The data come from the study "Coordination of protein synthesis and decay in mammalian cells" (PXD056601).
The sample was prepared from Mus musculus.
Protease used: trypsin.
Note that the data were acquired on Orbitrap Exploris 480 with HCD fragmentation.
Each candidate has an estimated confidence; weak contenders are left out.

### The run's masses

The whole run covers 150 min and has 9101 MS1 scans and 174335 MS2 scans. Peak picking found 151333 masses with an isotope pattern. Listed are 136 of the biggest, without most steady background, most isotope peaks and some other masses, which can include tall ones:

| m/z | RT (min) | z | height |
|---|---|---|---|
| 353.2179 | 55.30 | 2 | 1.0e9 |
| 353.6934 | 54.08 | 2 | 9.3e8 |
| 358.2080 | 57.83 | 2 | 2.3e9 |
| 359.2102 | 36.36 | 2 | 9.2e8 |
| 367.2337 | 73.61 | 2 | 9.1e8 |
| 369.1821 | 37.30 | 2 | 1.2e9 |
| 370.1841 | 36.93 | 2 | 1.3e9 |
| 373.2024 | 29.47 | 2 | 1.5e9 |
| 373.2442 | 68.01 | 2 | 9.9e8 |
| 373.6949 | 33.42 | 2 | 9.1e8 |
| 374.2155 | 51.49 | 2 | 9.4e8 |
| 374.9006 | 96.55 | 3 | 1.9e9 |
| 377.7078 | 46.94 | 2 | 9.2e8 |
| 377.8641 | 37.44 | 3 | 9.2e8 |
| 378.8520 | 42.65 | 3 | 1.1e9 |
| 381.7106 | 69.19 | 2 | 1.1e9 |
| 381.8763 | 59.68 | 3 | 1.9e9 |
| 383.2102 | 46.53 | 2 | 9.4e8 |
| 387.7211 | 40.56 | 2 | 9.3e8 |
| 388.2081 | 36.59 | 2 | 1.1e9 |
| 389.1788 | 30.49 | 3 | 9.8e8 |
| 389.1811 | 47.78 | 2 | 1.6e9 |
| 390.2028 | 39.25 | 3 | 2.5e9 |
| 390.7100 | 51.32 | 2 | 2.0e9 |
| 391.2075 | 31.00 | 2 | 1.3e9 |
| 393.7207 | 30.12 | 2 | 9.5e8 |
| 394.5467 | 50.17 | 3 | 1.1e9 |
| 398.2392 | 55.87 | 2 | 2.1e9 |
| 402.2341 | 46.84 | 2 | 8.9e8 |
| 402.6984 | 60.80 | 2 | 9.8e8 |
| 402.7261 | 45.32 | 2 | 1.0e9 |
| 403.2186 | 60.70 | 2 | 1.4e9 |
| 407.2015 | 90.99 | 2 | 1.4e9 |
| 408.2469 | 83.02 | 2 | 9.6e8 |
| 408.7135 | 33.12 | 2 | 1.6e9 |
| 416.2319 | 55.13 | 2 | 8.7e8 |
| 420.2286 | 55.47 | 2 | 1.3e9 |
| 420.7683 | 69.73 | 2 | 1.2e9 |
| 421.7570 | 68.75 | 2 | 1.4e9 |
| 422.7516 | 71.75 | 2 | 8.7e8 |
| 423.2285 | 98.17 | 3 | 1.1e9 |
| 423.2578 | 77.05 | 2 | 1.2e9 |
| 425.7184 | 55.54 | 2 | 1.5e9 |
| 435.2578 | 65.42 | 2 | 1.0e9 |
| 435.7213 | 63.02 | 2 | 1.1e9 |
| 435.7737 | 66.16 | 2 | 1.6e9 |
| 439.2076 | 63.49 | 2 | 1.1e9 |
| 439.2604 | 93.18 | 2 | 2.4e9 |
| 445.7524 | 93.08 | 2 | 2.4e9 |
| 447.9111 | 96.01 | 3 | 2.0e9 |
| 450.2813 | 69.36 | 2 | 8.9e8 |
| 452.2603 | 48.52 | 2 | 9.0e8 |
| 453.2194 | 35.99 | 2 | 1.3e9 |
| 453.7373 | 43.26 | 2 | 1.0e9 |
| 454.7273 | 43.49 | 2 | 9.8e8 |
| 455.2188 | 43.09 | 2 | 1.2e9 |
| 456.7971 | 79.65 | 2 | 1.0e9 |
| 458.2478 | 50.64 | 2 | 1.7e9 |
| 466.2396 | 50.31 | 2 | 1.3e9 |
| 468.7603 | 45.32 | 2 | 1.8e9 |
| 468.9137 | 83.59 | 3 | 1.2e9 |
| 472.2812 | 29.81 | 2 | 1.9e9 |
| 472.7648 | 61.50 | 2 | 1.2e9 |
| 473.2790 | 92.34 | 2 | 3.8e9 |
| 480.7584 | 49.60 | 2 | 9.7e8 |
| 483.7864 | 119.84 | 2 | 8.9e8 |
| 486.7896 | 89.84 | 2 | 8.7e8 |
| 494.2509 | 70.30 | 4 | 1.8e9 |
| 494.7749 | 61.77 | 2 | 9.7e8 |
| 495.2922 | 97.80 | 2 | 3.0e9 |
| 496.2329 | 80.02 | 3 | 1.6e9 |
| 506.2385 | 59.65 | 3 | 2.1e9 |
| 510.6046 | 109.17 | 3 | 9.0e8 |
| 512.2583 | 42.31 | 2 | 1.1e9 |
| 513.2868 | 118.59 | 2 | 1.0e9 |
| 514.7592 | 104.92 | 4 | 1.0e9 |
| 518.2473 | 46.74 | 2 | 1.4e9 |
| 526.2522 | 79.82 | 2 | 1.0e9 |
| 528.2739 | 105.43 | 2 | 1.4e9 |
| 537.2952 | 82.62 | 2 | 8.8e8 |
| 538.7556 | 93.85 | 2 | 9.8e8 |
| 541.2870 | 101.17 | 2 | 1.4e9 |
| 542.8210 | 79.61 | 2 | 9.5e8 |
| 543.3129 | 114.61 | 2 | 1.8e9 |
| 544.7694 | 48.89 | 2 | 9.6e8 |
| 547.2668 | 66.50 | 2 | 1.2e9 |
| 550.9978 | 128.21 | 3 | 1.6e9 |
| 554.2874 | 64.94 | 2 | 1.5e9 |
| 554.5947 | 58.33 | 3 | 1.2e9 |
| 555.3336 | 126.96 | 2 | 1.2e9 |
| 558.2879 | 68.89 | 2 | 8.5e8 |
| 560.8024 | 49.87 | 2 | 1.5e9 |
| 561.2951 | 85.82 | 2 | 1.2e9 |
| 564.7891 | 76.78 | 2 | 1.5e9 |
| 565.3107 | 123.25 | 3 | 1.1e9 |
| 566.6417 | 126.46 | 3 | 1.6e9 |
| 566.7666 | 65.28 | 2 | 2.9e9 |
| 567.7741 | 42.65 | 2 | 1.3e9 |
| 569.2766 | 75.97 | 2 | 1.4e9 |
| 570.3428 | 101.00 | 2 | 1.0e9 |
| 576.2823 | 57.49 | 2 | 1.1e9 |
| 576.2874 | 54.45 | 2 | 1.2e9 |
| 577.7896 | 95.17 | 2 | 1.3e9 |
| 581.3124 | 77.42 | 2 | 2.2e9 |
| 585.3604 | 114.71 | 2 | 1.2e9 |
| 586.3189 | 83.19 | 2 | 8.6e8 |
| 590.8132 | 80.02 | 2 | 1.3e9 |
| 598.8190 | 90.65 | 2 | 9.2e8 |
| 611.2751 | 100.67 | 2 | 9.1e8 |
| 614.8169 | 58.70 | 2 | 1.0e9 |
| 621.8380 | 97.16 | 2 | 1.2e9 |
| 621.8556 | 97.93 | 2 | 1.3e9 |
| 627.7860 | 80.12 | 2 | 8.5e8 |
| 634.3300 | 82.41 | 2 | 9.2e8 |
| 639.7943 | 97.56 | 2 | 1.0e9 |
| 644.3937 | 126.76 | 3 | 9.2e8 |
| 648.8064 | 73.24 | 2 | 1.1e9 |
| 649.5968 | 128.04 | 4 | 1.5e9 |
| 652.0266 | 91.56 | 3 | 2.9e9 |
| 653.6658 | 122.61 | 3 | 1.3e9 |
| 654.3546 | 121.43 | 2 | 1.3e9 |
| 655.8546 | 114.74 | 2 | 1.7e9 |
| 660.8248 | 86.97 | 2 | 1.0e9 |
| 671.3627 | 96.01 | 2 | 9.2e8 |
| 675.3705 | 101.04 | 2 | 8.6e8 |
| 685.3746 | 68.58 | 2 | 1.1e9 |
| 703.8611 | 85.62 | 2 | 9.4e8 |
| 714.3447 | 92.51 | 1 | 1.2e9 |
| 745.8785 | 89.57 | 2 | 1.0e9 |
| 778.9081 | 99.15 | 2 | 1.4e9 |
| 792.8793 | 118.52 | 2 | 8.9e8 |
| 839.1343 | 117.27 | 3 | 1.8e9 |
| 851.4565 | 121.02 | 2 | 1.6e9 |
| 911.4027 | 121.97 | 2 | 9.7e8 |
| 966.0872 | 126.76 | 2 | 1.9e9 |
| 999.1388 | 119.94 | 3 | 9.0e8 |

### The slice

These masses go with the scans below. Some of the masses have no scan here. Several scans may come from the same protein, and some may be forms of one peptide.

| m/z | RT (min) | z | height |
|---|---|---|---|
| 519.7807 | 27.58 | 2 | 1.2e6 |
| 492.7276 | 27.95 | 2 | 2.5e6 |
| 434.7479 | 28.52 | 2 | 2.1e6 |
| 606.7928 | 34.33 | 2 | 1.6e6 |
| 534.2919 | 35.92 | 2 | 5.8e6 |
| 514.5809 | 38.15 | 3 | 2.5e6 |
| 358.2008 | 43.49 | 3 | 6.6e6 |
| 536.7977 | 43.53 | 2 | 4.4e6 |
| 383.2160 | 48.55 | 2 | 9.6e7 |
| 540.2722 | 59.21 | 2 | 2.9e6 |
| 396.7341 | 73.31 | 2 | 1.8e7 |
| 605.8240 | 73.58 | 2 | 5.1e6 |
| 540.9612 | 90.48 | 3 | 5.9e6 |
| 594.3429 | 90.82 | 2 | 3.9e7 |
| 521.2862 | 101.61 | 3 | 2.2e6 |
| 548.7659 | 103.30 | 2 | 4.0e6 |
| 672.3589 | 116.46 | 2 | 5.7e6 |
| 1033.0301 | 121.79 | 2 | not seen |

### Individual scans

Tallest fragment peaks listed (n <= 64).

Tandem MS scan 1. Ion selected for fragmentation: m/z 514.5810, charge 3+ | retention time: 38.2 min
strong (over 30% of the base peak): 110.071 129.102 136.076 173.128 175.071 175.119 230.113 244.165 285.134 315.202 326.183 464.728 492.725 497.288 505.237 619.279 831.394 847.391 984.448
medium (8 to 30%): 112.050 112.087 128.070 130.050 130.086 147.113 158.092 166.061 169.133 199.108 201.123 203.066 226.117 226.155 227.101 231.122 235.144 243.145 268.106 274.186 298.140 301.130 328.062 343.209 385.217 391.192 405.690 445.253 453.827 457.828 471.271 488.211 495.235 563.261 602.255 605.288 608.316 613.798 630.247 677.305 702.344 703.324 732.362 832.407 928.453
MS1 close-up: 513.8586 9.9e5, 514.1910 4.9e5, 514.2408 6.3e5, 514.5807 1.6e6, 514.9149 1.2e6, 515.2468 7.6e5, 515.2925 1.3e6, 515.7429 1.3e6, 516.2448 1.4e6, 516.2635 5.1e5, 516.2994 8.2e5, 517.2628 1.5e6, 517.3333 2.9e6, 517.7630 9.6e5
Call: DSINKHDLNNSER 99%
Explained peaks:
y1: 175.119
y3: 391.192
y4: 505.237
y5: 619.279
y6: 732.362
y7: 847.391
y8: 984.448
y8 2+: 492.725
y10 2+: 613.798
b2: 203.066
b7 2+: 405.690
y1-NH3: 158.092
y4-NH3: 488.211
y5-NH3: 602.255
y10-NH3 2+: 605.288
b3-H2O: 298.140
a2: 175.071
immonium H: 110.071
immonium R-NH3: 112.087

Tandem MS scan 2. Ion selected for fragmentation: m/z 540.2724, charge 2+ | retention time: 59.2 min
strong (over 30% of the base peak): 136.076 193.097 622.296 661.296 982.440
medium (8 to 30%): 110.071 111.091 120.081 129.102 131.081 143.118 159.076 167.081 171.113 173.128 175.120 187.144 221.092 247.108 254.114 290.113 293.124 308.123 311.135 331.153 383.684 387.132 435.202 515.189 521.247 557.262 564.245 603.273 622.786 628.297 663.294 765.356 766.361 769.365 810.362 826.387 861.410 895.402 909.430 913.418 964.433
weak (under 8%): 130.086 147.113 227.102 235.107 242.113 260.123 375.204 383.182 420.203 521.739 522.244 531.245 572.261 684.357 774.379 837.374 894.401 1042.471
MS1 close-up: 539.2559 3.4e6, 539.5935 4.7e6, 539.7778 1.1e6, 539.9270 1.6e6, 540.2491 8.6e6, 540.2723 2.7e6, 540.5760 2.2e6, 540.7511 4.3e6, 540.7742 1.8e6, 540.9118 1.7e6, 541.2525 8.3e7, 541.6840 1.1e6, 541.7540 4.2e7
Call: AVVFSEDGQK 90%
Explained peaks:
y1: 147.113
y6: 663.294
y7: 810.362
y8: 909.430
b2: 171.113
y1-H2O: 129.102
y1-NH3: 130.086
a2: 143.118
immonium F: 120.081
Probably co-isolated: TGTITTFEHAHNMR/3 at m/z 539.26, with b2 159.076, y1 175.120, b3 260.123, y3 420.203, y4 557.262, y5 628.297, y6 765.356, y7 894.401

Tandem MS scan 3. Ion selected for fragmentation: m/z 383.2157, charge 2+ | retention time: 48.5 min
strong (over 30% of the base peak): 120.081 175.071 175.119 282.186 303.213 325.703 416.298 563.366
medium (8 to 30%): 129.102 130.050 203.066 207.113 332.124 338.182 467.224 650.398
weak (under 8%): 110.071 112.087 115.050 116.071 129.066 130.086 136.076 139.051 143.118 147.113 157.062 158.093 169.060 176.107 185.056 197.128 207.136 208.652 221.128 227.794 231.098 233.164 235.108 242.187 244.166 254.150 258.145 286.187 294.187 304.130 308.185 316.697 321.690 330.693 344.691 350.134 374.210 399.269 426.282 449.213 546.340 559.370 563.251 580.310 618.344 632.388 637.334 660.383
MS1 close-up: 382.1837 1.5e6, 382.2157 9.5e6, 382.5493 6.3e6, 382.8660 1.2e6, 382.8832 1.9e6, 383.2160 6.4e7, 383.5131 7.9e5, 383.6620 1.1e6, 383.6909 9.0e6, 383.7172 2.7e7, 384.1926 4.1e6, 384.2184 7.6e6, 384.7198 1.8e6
Call: unknown

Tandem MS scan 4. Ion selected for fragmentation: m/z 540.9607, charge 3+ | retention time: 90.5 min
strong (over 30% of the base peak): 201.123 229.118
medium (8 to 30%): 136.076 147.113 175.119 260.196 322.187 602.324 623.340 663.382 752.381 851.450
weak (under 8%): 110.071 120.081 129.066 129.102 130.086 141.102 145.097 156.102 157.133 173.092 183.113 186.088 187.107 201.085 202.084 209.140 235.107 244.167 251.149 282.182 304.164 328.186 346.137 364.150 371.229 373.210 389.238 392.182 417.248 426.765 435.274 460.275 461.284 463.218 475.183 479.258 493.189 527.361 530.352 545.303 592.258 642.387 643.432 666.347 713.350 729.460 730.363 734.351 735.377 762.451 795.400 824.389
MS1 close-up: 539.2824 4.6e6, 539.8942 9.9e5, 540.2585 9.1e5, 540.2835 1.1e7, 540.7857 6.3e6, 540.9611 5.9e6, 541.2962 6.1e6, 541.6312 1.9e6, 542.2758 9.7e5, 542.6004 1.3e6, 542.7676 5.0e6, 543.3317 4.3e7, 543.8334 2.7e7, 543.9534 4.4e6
Call: AIHILDVEQGQLER 99%
Explained peaks:
y1: 175.119
y2: 304.164
y3: 417.248
y4: 545.303
y5: 602.324
b3: 322.187
b4: 435.274
b6: 663.382
b7: 762.451
a2: 157.133
immonium H: 110.071
Probably co-isolated: DIVEYAELK/2 at m/z 540.28, with y1 147.113, b2 229.118, y2 260.196, b3 328.186, y3 389.238, y4 460.275, y5 623.340, y6 752.381, y7 851.450

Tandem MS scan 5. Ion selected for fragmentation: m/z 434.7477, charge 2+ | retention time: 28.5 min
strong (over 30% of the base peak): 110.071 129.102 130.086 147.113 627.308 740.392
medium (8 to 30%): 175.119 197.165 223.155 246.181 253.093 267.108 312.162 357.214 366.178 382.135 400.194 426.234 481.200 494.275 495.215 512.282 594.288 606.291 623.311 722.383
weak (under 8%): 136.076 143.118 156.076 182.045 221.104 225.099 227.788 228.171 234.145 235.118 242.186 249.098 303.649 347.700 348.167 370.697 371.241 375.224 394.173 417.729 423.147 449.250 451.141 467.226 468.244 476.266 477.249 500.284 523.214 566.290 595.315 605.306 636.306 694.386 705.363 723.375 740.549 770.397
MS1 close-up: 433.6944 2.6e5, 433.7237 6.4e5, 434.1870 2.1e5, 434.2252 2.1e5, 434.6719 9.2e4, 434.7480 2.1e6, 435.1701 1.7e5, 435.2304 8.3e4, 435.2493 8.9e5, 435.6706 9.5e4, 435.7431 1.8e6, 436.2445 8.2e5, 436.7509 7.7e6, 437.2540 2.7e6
Call: KLDHEVK 99%
Explained peaks:
y1: 147.113
y2: 246.181
y3: 375.224
y4: 512.282
y5: 627.308
y6: 740.392
y6 2+: 370.697
b2: 242.186
b3: 357.214
b4: 494.275
b5: 623.311
b5 2+: 312.162
b6: 722.383
y1-H2O: 129.102
y1-NH3: 130.086
y2-H2O: 228.171
y6-NH3: 723.375
b4-H2O: 476.266
b4-NH3: 477.249
b5-H2O: 605.306
b5-NH3: 606.291
b5-NH3 2+: 303.649
b6-NH3: 705.363
a6: 694.386
precursor-NH3 2+: 426.234
int DH-CO: 225.099
int HE-H2O: 249.098
int DH: 253.093
int HE: 267.108
int LDH: 366.178
int DHE: 382.135
immonium H: 110.071

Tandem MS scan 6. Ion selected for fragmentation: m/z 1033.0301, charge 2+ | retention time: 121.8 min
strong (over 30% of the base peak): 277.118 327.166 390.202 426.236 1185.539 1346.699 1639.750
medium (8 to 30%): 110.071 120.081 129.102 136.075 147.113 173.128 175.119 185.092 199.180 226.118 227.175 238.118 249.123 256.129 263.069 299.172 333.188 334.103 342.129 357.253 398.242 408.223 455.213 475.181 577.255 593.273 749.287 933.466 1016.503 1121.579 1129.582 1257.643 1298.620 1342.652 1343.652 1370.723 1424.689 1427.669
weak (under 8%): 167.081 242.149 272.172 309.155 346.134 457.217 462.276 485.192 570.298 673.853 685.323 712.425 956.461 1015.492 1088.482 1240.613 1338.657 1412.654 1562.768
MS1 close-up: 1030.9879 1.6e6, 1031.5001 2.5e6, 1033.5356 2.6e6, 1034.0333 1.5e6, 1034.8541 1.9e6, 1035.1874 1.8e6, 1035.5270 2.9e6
Call: FELLSEPQSGDLTSVALMK 90%
Explained peaks:
y1: 147.113
y4: 462.276
y11: 1121.579
y13: 1346.699
y13 2+: 673.853
y15: 1562.768
b2: 277.118
b3: 390.202
y1-H2O: 129.102
b11-H2O: 1185.539
b12-H2O: 1298.620
a2: 249.123
immonium F: 120.081

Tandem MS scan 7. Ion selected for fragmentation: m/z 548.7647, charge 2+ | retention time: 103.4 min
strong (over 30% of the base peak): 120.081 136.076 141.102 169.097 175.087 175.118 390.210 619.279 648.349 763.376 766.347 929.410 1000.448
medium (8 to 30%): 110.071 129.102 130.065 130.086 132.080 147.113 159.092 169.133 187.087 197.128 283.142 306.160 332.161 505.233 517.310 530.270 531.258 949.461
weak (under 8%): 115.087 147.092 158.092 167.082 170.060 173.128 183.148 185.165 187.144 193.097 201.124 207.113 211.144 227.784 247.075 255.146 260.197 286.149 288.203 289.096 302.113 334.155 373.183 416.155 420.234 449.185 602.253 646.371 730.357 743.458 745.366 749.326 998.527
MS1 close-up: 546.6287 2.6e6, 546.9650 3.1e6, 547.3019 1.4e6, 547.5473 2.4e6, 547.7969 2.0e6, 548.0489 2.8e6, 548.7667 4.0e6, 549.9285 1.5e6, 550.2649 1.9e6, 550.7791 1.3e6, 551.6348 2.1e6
Call: FWDMTQLR 99%
Explained peaks:
y1: 175.118
y2: 288.203
y4: 517.310
y5: 648.349
y6: 763.376
y7: 949.461
b2: 334.155
b3: 449.185
y1-NH3: 158.092
y6-H2O: 745.366
y6-H2O 2+: 373.183
a2: 306.160
immonium F: 120.081
immonium W: 159.092

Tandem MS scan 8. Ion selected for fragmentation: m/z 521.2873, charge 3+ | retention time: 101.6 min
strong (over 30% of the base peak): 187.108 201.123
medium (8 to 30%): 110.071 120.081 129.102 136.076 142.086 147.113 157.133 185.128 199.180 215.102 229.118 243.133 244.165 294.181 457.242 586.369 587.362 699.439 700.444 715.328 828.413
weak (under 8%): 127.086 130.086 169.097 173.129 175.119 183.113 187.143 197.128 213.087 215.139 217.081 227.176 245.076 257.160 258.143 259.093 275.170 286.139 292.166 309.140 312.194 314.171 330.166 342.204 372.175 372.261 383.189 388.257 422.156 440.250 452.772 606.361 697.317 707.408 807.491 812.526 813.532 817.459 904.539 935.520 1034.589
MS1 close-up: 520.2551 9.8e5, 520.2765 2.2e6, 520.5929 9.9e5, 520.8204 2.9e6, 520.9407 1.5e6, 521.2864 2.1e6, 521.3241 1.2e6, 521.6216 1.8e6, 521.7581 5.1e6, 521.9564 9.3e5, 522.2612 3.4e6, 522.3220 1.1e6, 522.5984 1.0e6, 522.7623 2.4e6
Call: DVALEVDLTAYKPK 99%
Explained peaks:
y1: 147.113
y2: 244.165
y3: 372.261
y5: 606.361
y6: 707.408
y8: 935.520
y9: 1034.589
b2: 215.102
b3: 286.139
y1-H2O: 129.102
y1-NH3: 130.086
a2: 187.108
a3: 258.143
int ALE: 314.171
int DLT: 330.166
immonium Y: 136.076
Probably co-isolated: DLILPTIQK/2 at m/z 520.82, with b2 229.118, y2 275.170, b3 342.204, y3 388.257, y6 699.439, y7 812.526

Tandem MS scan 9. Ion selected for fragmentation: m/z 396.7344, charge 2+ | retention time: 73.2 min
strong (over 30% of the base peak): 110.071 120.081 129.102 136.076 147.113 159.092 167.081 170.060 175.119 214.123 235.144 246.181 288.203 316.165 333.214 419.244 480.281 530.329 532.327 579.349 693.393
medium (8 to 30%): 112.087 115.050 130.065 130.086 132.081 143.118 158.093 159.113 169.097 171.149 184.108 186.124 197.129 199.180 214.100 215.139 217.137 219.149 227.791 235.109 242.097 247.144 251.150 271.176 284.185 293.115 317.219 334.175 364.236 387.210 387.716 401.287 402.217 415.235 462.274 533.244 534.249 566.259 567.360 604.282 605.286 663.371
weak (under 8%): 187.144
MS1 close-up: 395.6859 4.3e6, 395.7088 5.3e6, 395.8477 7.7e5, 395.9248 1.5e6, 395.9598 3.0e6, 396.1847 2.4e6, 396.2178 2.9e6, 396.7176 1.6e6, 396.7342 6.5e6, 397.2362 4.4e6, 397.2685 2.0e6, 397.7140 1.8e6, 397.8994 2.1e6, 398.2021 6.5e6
Call: GGVVFSVK 99%
Explained peaks:
y1: 147.113
y2: 246.181
y3: 333.214
y4: 480.281
y5: 579.349
b2: 115.050
y1-H2O: 129.102
y1-NH3: 130.086
y4-H2O: 462.274
a3: 186.124
int VFS-H2O: 316.165
int VFS: 334.175
immonium F: 120.081

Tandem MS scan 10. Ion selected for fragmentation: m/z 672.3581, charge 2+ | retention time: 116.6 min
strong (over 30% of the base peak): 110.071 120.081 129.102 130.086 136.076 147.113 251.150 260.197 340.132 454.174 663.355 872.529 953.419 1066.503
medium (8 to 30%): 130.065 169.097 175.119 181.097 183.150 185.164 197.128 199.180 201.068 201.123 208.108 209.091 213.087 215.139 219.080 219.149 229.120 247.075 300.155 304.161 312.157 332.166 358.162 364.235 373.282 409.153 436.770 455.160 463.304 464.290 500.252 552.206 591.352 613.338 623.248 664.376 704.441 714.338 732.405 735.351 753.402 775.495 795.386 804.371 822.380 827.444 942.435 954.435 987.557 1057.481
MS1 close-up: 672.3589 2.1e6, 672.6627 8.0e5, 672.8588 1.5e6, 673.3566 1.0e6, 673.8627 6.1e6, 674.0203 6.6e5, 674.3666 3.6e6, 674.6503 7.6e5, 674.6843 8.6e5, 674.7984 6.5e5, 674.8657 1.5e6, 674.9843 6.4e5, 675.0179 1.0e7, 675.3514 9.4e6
Call: QPMDPALSMLIK 99%
Explained peaks:
y1: 147.113
y2: 260.197
y3: 373.282
y5: 591.352
y6: 704.441
y8: 872.529
y8 2+: 436.770
y9: 987.557
y1-H2O: 129.102
y1-NH3: 130.086
b2-H2O: 208.108
b2-NH3: 209.091
b3-NH3: 340.132
b4-H2O: 454.174
b4-NH3: 455.160
b5-NH3: 552.206
b6-NH3: 623.248
b7-H2O: 735.351
b8-H2O: 822.380
b9-H2O: 953.419
b10-H2O: 1066.503
precursor-H2O 2+: 663.355
int PA: 169.097
int SM-H2O: 201.068
int LS: 201.123
int DP: 213.087
int SM: 219.080
int MD: 247.075
int LSM: 332.166
int PALSM: 500.252
int PALSML: 613.338

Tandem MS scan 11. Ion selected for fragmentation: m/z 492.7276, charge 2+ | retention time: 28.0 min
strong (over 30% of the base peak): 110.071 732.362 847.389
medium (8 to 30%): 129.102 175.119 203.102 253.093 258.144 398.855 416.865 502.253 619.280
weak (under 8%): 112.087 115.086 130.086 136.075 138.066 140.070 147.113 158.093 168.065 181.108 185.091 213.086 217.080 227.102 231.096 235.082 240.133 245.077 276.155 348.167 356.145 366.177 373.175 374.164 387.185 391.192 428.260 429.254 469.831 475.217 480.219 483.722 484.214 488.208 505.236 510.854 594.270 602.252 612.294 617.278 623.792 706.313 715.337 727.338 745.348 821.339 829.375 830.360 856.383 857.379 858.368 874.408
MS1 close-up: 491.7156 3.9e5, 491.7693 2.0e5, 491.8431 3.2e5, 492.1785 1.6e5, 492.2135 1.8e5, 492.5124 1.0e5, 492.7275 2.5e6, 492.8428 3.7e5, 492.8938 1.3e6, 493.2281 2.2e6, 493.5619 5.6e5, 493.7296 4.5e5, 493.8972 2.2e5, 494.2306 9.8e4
Compared with scan 1, this peptide measures about 557.28 Da lighter. Shared peaks include that scan's y1, y3, y4, y5, y6 and y7.
Call: HDLNNSER 99%
Explained peaks:
y1: 175.119
y3: 391.192
y4: 505.236
y5: 619.280
y6: 732.362
y7: 847.389
b2: 253.093
b3: 366.177
b4: 480.219
y1-NH3: 158.093
y3-NH3: 374.164
y4-NH3: 488.208
y5-NH3: 602.252
y6-NH3: 715.337
y7-H2O: 829.375
y7-NH3: 830.360
b2-H2O: 235.082
b3-H2O: 348.167
precursor-H2O 2+: 483.722
precursor-NH3 2+: 484.214
int SE: 217.080
immonium H: 110.071
immonium R-NH3: 112.087

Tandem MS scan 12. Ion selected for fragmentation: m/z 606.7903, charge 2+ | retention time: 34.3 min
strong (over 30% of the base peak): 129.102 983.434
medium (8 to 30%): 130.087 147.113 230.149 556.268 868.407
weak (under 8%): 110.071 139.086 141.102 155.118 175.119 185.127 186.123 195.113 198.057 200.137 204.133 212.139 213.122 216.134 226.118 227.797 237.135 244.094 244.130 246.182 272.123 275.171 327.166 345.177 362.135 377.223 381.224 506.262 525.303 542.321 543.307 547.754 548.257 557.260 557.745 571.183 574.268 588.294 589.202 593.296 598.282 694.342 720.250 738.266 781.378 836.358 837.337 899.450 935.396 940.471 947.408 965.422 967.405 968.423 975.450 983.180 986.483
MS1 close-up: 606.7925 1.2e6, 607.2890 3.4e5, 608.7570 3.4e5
Call: TKDSSTSEMVK 99%
Explained peaks:
y1: 147.113
y2: 246.182
y3: 377.223
y4: 506.262
y5: 593.296
y6: 694.342
y7: 781.378
y8: 868.407
y9: 983.434
y10 2+: 556.268
b2: 230.149
b3: 345.177
b8: 836.358
b9: 967.405
y1-H2O: 129.102
y1-NH3: 130.087
y9-H2O: 965.422
y10-NH3 2+: 547.754
b2-H2O: 212.139
b2-NH3: 213.122
b3-H2O: 327.166
precursor-NH3 2+: 598.282
int KD-CO: 216.134
int KD: 244.130
y10-NH3 2+ isotope: 548.257

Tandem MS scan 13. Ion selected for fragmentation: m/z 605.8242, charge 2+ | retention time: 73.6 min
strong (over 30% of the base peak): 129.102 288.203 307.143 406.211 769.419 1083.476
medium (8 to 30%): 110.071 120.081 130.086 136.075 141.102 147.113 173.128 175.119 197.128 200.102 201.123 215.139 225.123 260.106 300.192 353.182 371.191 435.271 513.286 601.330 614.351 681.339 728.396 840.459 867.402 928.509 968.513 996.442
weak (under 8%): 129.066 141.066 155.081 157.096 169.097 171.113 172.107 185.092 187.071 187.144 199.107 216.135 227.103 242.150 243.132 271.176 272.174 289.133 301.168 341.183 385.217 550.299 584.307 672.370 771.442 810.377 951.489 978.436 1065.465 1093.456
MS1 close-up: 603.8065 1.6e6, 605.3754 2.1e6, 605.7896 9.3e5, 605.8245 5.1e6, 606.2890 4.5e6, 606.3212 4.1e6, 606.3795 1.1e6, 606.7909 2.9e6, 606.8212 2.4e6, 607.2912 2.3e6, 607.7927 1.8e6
Call: EIQAPAPTDIR 99%
Explained peaks:
y1: 175.119
y2: 288.203
y5: 601.330
y5 2+: 301.168
y6: 672.370
y7: 769.419
y7 2+: 385.217
y8: 840.459
y9: 968.513
b2: 243.132
b3: 371.191
y2-NH3: 271.176
y5-NH3: 584.307
y9-NH3: 951.489
b2-H2O: 225.123
b3-H2O: 353.182
a2: 215.139
Probably co-isolated: KSEGEMDFLR/2 at m/z 606.29, with b2 216.135, y3 435.271, y4 550.299, y5 681.339, y6 810.377, y7 867.402, y8 996.442, y9 1083.476

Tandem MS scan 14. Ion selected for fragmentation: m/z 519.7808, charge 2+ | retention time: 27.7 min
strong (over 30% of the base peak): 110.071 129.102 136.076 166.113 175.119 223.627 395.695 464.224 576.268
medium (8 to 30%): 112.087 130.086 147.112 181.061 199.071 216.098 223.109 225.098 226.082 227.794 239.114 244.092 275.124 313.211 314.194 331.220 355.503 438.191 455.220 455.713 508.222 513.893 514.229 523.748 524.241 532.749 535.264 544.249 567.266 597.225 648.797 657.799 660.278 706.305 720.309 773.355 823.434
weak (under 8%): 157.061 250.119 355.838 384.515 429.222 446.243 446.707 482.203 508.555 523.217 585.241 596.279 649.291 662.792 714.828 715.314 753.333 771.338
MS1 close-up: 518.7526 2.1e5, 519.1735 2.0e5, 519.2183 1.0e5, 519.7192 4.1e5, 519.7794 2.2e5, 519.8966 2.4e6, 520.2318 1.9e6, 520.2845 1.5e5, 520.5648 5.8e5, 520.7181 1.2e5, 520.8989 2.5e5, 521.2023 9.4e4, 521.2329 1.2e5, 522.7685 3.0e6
Call: none found

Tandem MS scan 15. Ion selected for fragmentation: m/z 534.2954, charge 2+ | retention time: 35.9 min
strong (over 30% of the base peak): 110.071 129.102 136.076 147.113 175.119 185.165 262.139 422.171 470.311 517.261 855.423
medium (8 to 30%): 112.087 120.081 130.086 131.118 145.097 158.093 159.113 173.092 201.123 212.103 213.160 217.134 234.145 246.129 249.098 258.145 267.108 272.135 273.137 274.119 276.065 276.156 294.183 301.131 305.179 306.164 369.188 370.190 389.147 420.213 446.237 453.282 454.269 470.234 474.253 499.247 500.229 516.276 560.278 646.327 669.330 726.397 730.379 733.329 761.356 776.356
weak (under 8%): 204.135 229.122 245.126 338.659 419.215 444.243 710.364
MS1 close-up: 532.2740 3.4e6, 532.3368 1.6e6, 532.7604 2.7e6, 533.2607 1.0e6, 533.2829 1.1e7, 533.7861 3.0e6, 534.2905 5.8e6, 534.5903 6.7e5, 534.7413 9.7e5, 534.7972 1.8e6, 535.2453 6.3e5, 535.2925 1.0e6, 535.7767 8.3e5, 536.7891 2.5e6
Call: IVEHQNLSK 99%
Explained peaks:
y1: 147.113
y2: 234.145
b2: 213.160
y1-H2O: 129.102
y1-NH3: 130.086
y4-NH3: 444.243
y7-H2O 2+: 419.215
a2: 185.165
immonium H: 110.071

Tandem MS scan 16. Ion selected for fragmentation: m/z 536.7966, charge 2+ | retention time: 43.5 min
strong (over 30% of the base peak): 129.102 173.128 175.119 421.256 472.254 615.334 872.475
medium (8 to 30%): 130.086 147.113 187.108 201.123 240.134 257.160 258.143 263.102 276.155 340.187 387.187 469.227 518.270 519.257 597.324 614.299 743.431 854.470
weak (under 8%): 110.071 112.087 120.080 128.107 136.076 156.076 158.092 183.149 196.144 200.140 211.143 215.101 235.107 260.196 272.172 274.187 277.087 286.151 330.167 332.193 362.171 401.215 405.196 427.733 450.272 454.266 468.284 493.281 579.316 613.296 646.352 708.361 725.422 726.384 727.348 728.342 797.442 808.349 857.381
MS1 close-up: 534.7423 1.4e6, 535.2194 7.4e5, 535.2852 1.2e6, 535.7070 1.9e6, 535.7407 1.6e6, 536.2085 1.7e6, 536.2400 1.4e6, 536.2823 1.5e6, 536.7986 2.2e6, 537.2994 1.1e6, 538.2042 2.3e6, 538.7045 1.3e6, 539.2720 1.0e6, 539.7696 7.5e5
Call: SIEKPIEEK 99%
Explained peaks:
y1: 147.113
y2: 276.155
y3: 405.196
y5: 615.334
y6: 743.431
y7: 872.475
y8 2+: 493.281
b2: 201.123
b3: 330.167
b7: 797.442
y1-H2O: 129.102
y1-NH3: 130.086
y2-H2O: 258.143
y3-H2O: 387.187
y5-H2O: 597.324
y6-H2O: 725.422
y7-H2O: 854.470
y7-H2O 2+: 427.733
a2: 173.128
int PI-CO: 183.149
int PI: 211.143
int PIE: 340.187
int IEKP: 468.284
int PIEE: 469.227

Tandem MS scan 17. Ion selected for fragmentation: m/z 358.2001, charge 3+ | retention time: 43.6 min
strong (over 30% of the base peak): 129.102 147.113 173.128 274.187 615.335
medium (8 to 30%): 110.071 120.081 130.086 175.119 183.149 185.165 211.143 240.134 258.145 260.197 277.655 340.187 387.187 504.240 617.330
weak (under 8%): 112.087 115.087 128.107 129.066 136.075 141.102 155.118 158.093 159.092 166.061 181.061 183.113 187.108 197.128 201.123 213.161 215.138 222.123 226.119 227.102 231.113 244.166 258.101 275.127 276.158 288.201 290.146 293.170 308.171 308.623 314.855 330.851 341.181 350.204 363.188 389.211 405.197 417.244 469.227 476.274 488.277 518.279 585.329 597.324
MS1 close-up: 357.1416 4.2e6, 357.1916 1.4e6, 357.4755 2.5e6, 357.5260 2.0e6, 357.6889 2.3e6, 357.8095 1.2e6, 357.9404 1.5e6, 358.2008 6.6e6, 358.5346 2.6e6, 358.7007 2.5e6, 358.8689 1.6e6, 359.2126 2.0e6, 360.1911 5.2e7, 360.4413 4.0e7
Same neutral mass as scan 16, at another charge and at about the same time. Recurring here: scan 16's b2, y1, y2, y3 and y5.
Call: SIEKPIEEK 99%
Explained peaks:
y1: 147.113
y2: 276.158
y3: 405.197
y4: 518.279
y5: 615.335
y5 2+: 308.171
b2: 201.123
y1-H2O: 129.102
y1-NH3: 130.086
y2-H2O: 258.145
y3-H2O: 387.187
y5-H2O: 597.324
b2-H2O: 183.113
a2: 173.128
int PIE: 340.187
int PIEE: 469.227

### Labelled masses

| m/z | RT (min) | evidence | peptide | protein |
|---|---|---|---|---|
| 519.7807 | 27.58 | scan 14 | unknown | - |
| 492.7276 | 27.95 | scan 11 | HDLNNSER | Esf1 |
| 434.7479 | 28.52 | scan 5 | KLDHEVK | Bloc1s1 |
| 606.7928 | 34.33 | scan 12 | TKDSSTSEMVK | Esf1 |
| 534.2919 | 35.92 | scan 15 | IVEHQNLSK | Esf1 |
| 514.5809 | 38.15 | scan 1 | DSINKHDLNNSER | Esf1 |
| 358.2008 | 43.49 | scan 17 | SIEKPIEEK | Esf1 |
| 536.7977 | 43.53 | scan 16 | SIEKPIEEK | Esf1 |
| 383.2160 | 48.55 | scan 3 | unknown | - |
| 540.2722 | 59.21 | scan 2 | AVVFSEDGQK | Wdr55 |
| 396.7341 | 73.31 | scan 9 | GGVVFSVK | Esf1 |
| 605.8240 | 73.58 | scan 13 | EIQAPAPTDIR | Rrp9 |
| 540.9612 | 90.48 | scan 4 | AIHILDVEQGQLER | Wdr55 |
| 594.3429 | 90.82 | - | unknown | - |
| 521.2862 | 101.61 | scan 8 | DVALEVDLTAYKPK | Esf1 |
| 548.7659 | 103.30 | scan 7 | FWDMTQLR | Wdr55 |
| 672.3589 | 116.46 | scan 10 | QPMDPALSMLIK | Esf1 |
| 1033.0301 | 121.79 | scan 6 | FELLSEPQSGDLTSVALMK | Wdr55 |

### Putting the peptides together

- Scans 1, 8, 9, 10, 11, 12, 15, 16 and 17: 8 peptides of ESF1 homolog (Esf1, Q3V1V3). These scans cover residues 107-115, 126-138, 189-199, 370-377, 476-489, 722-730 and 816-827 of its 845 residues.
- Scans 2, 4, 6 and 7: 4 peptides of WD repeat-containing protein 55 (Wdr55, Q9CX97). These scans cover residues 90-99, 108-121, 203-221 and 322-329 of its 388 residues.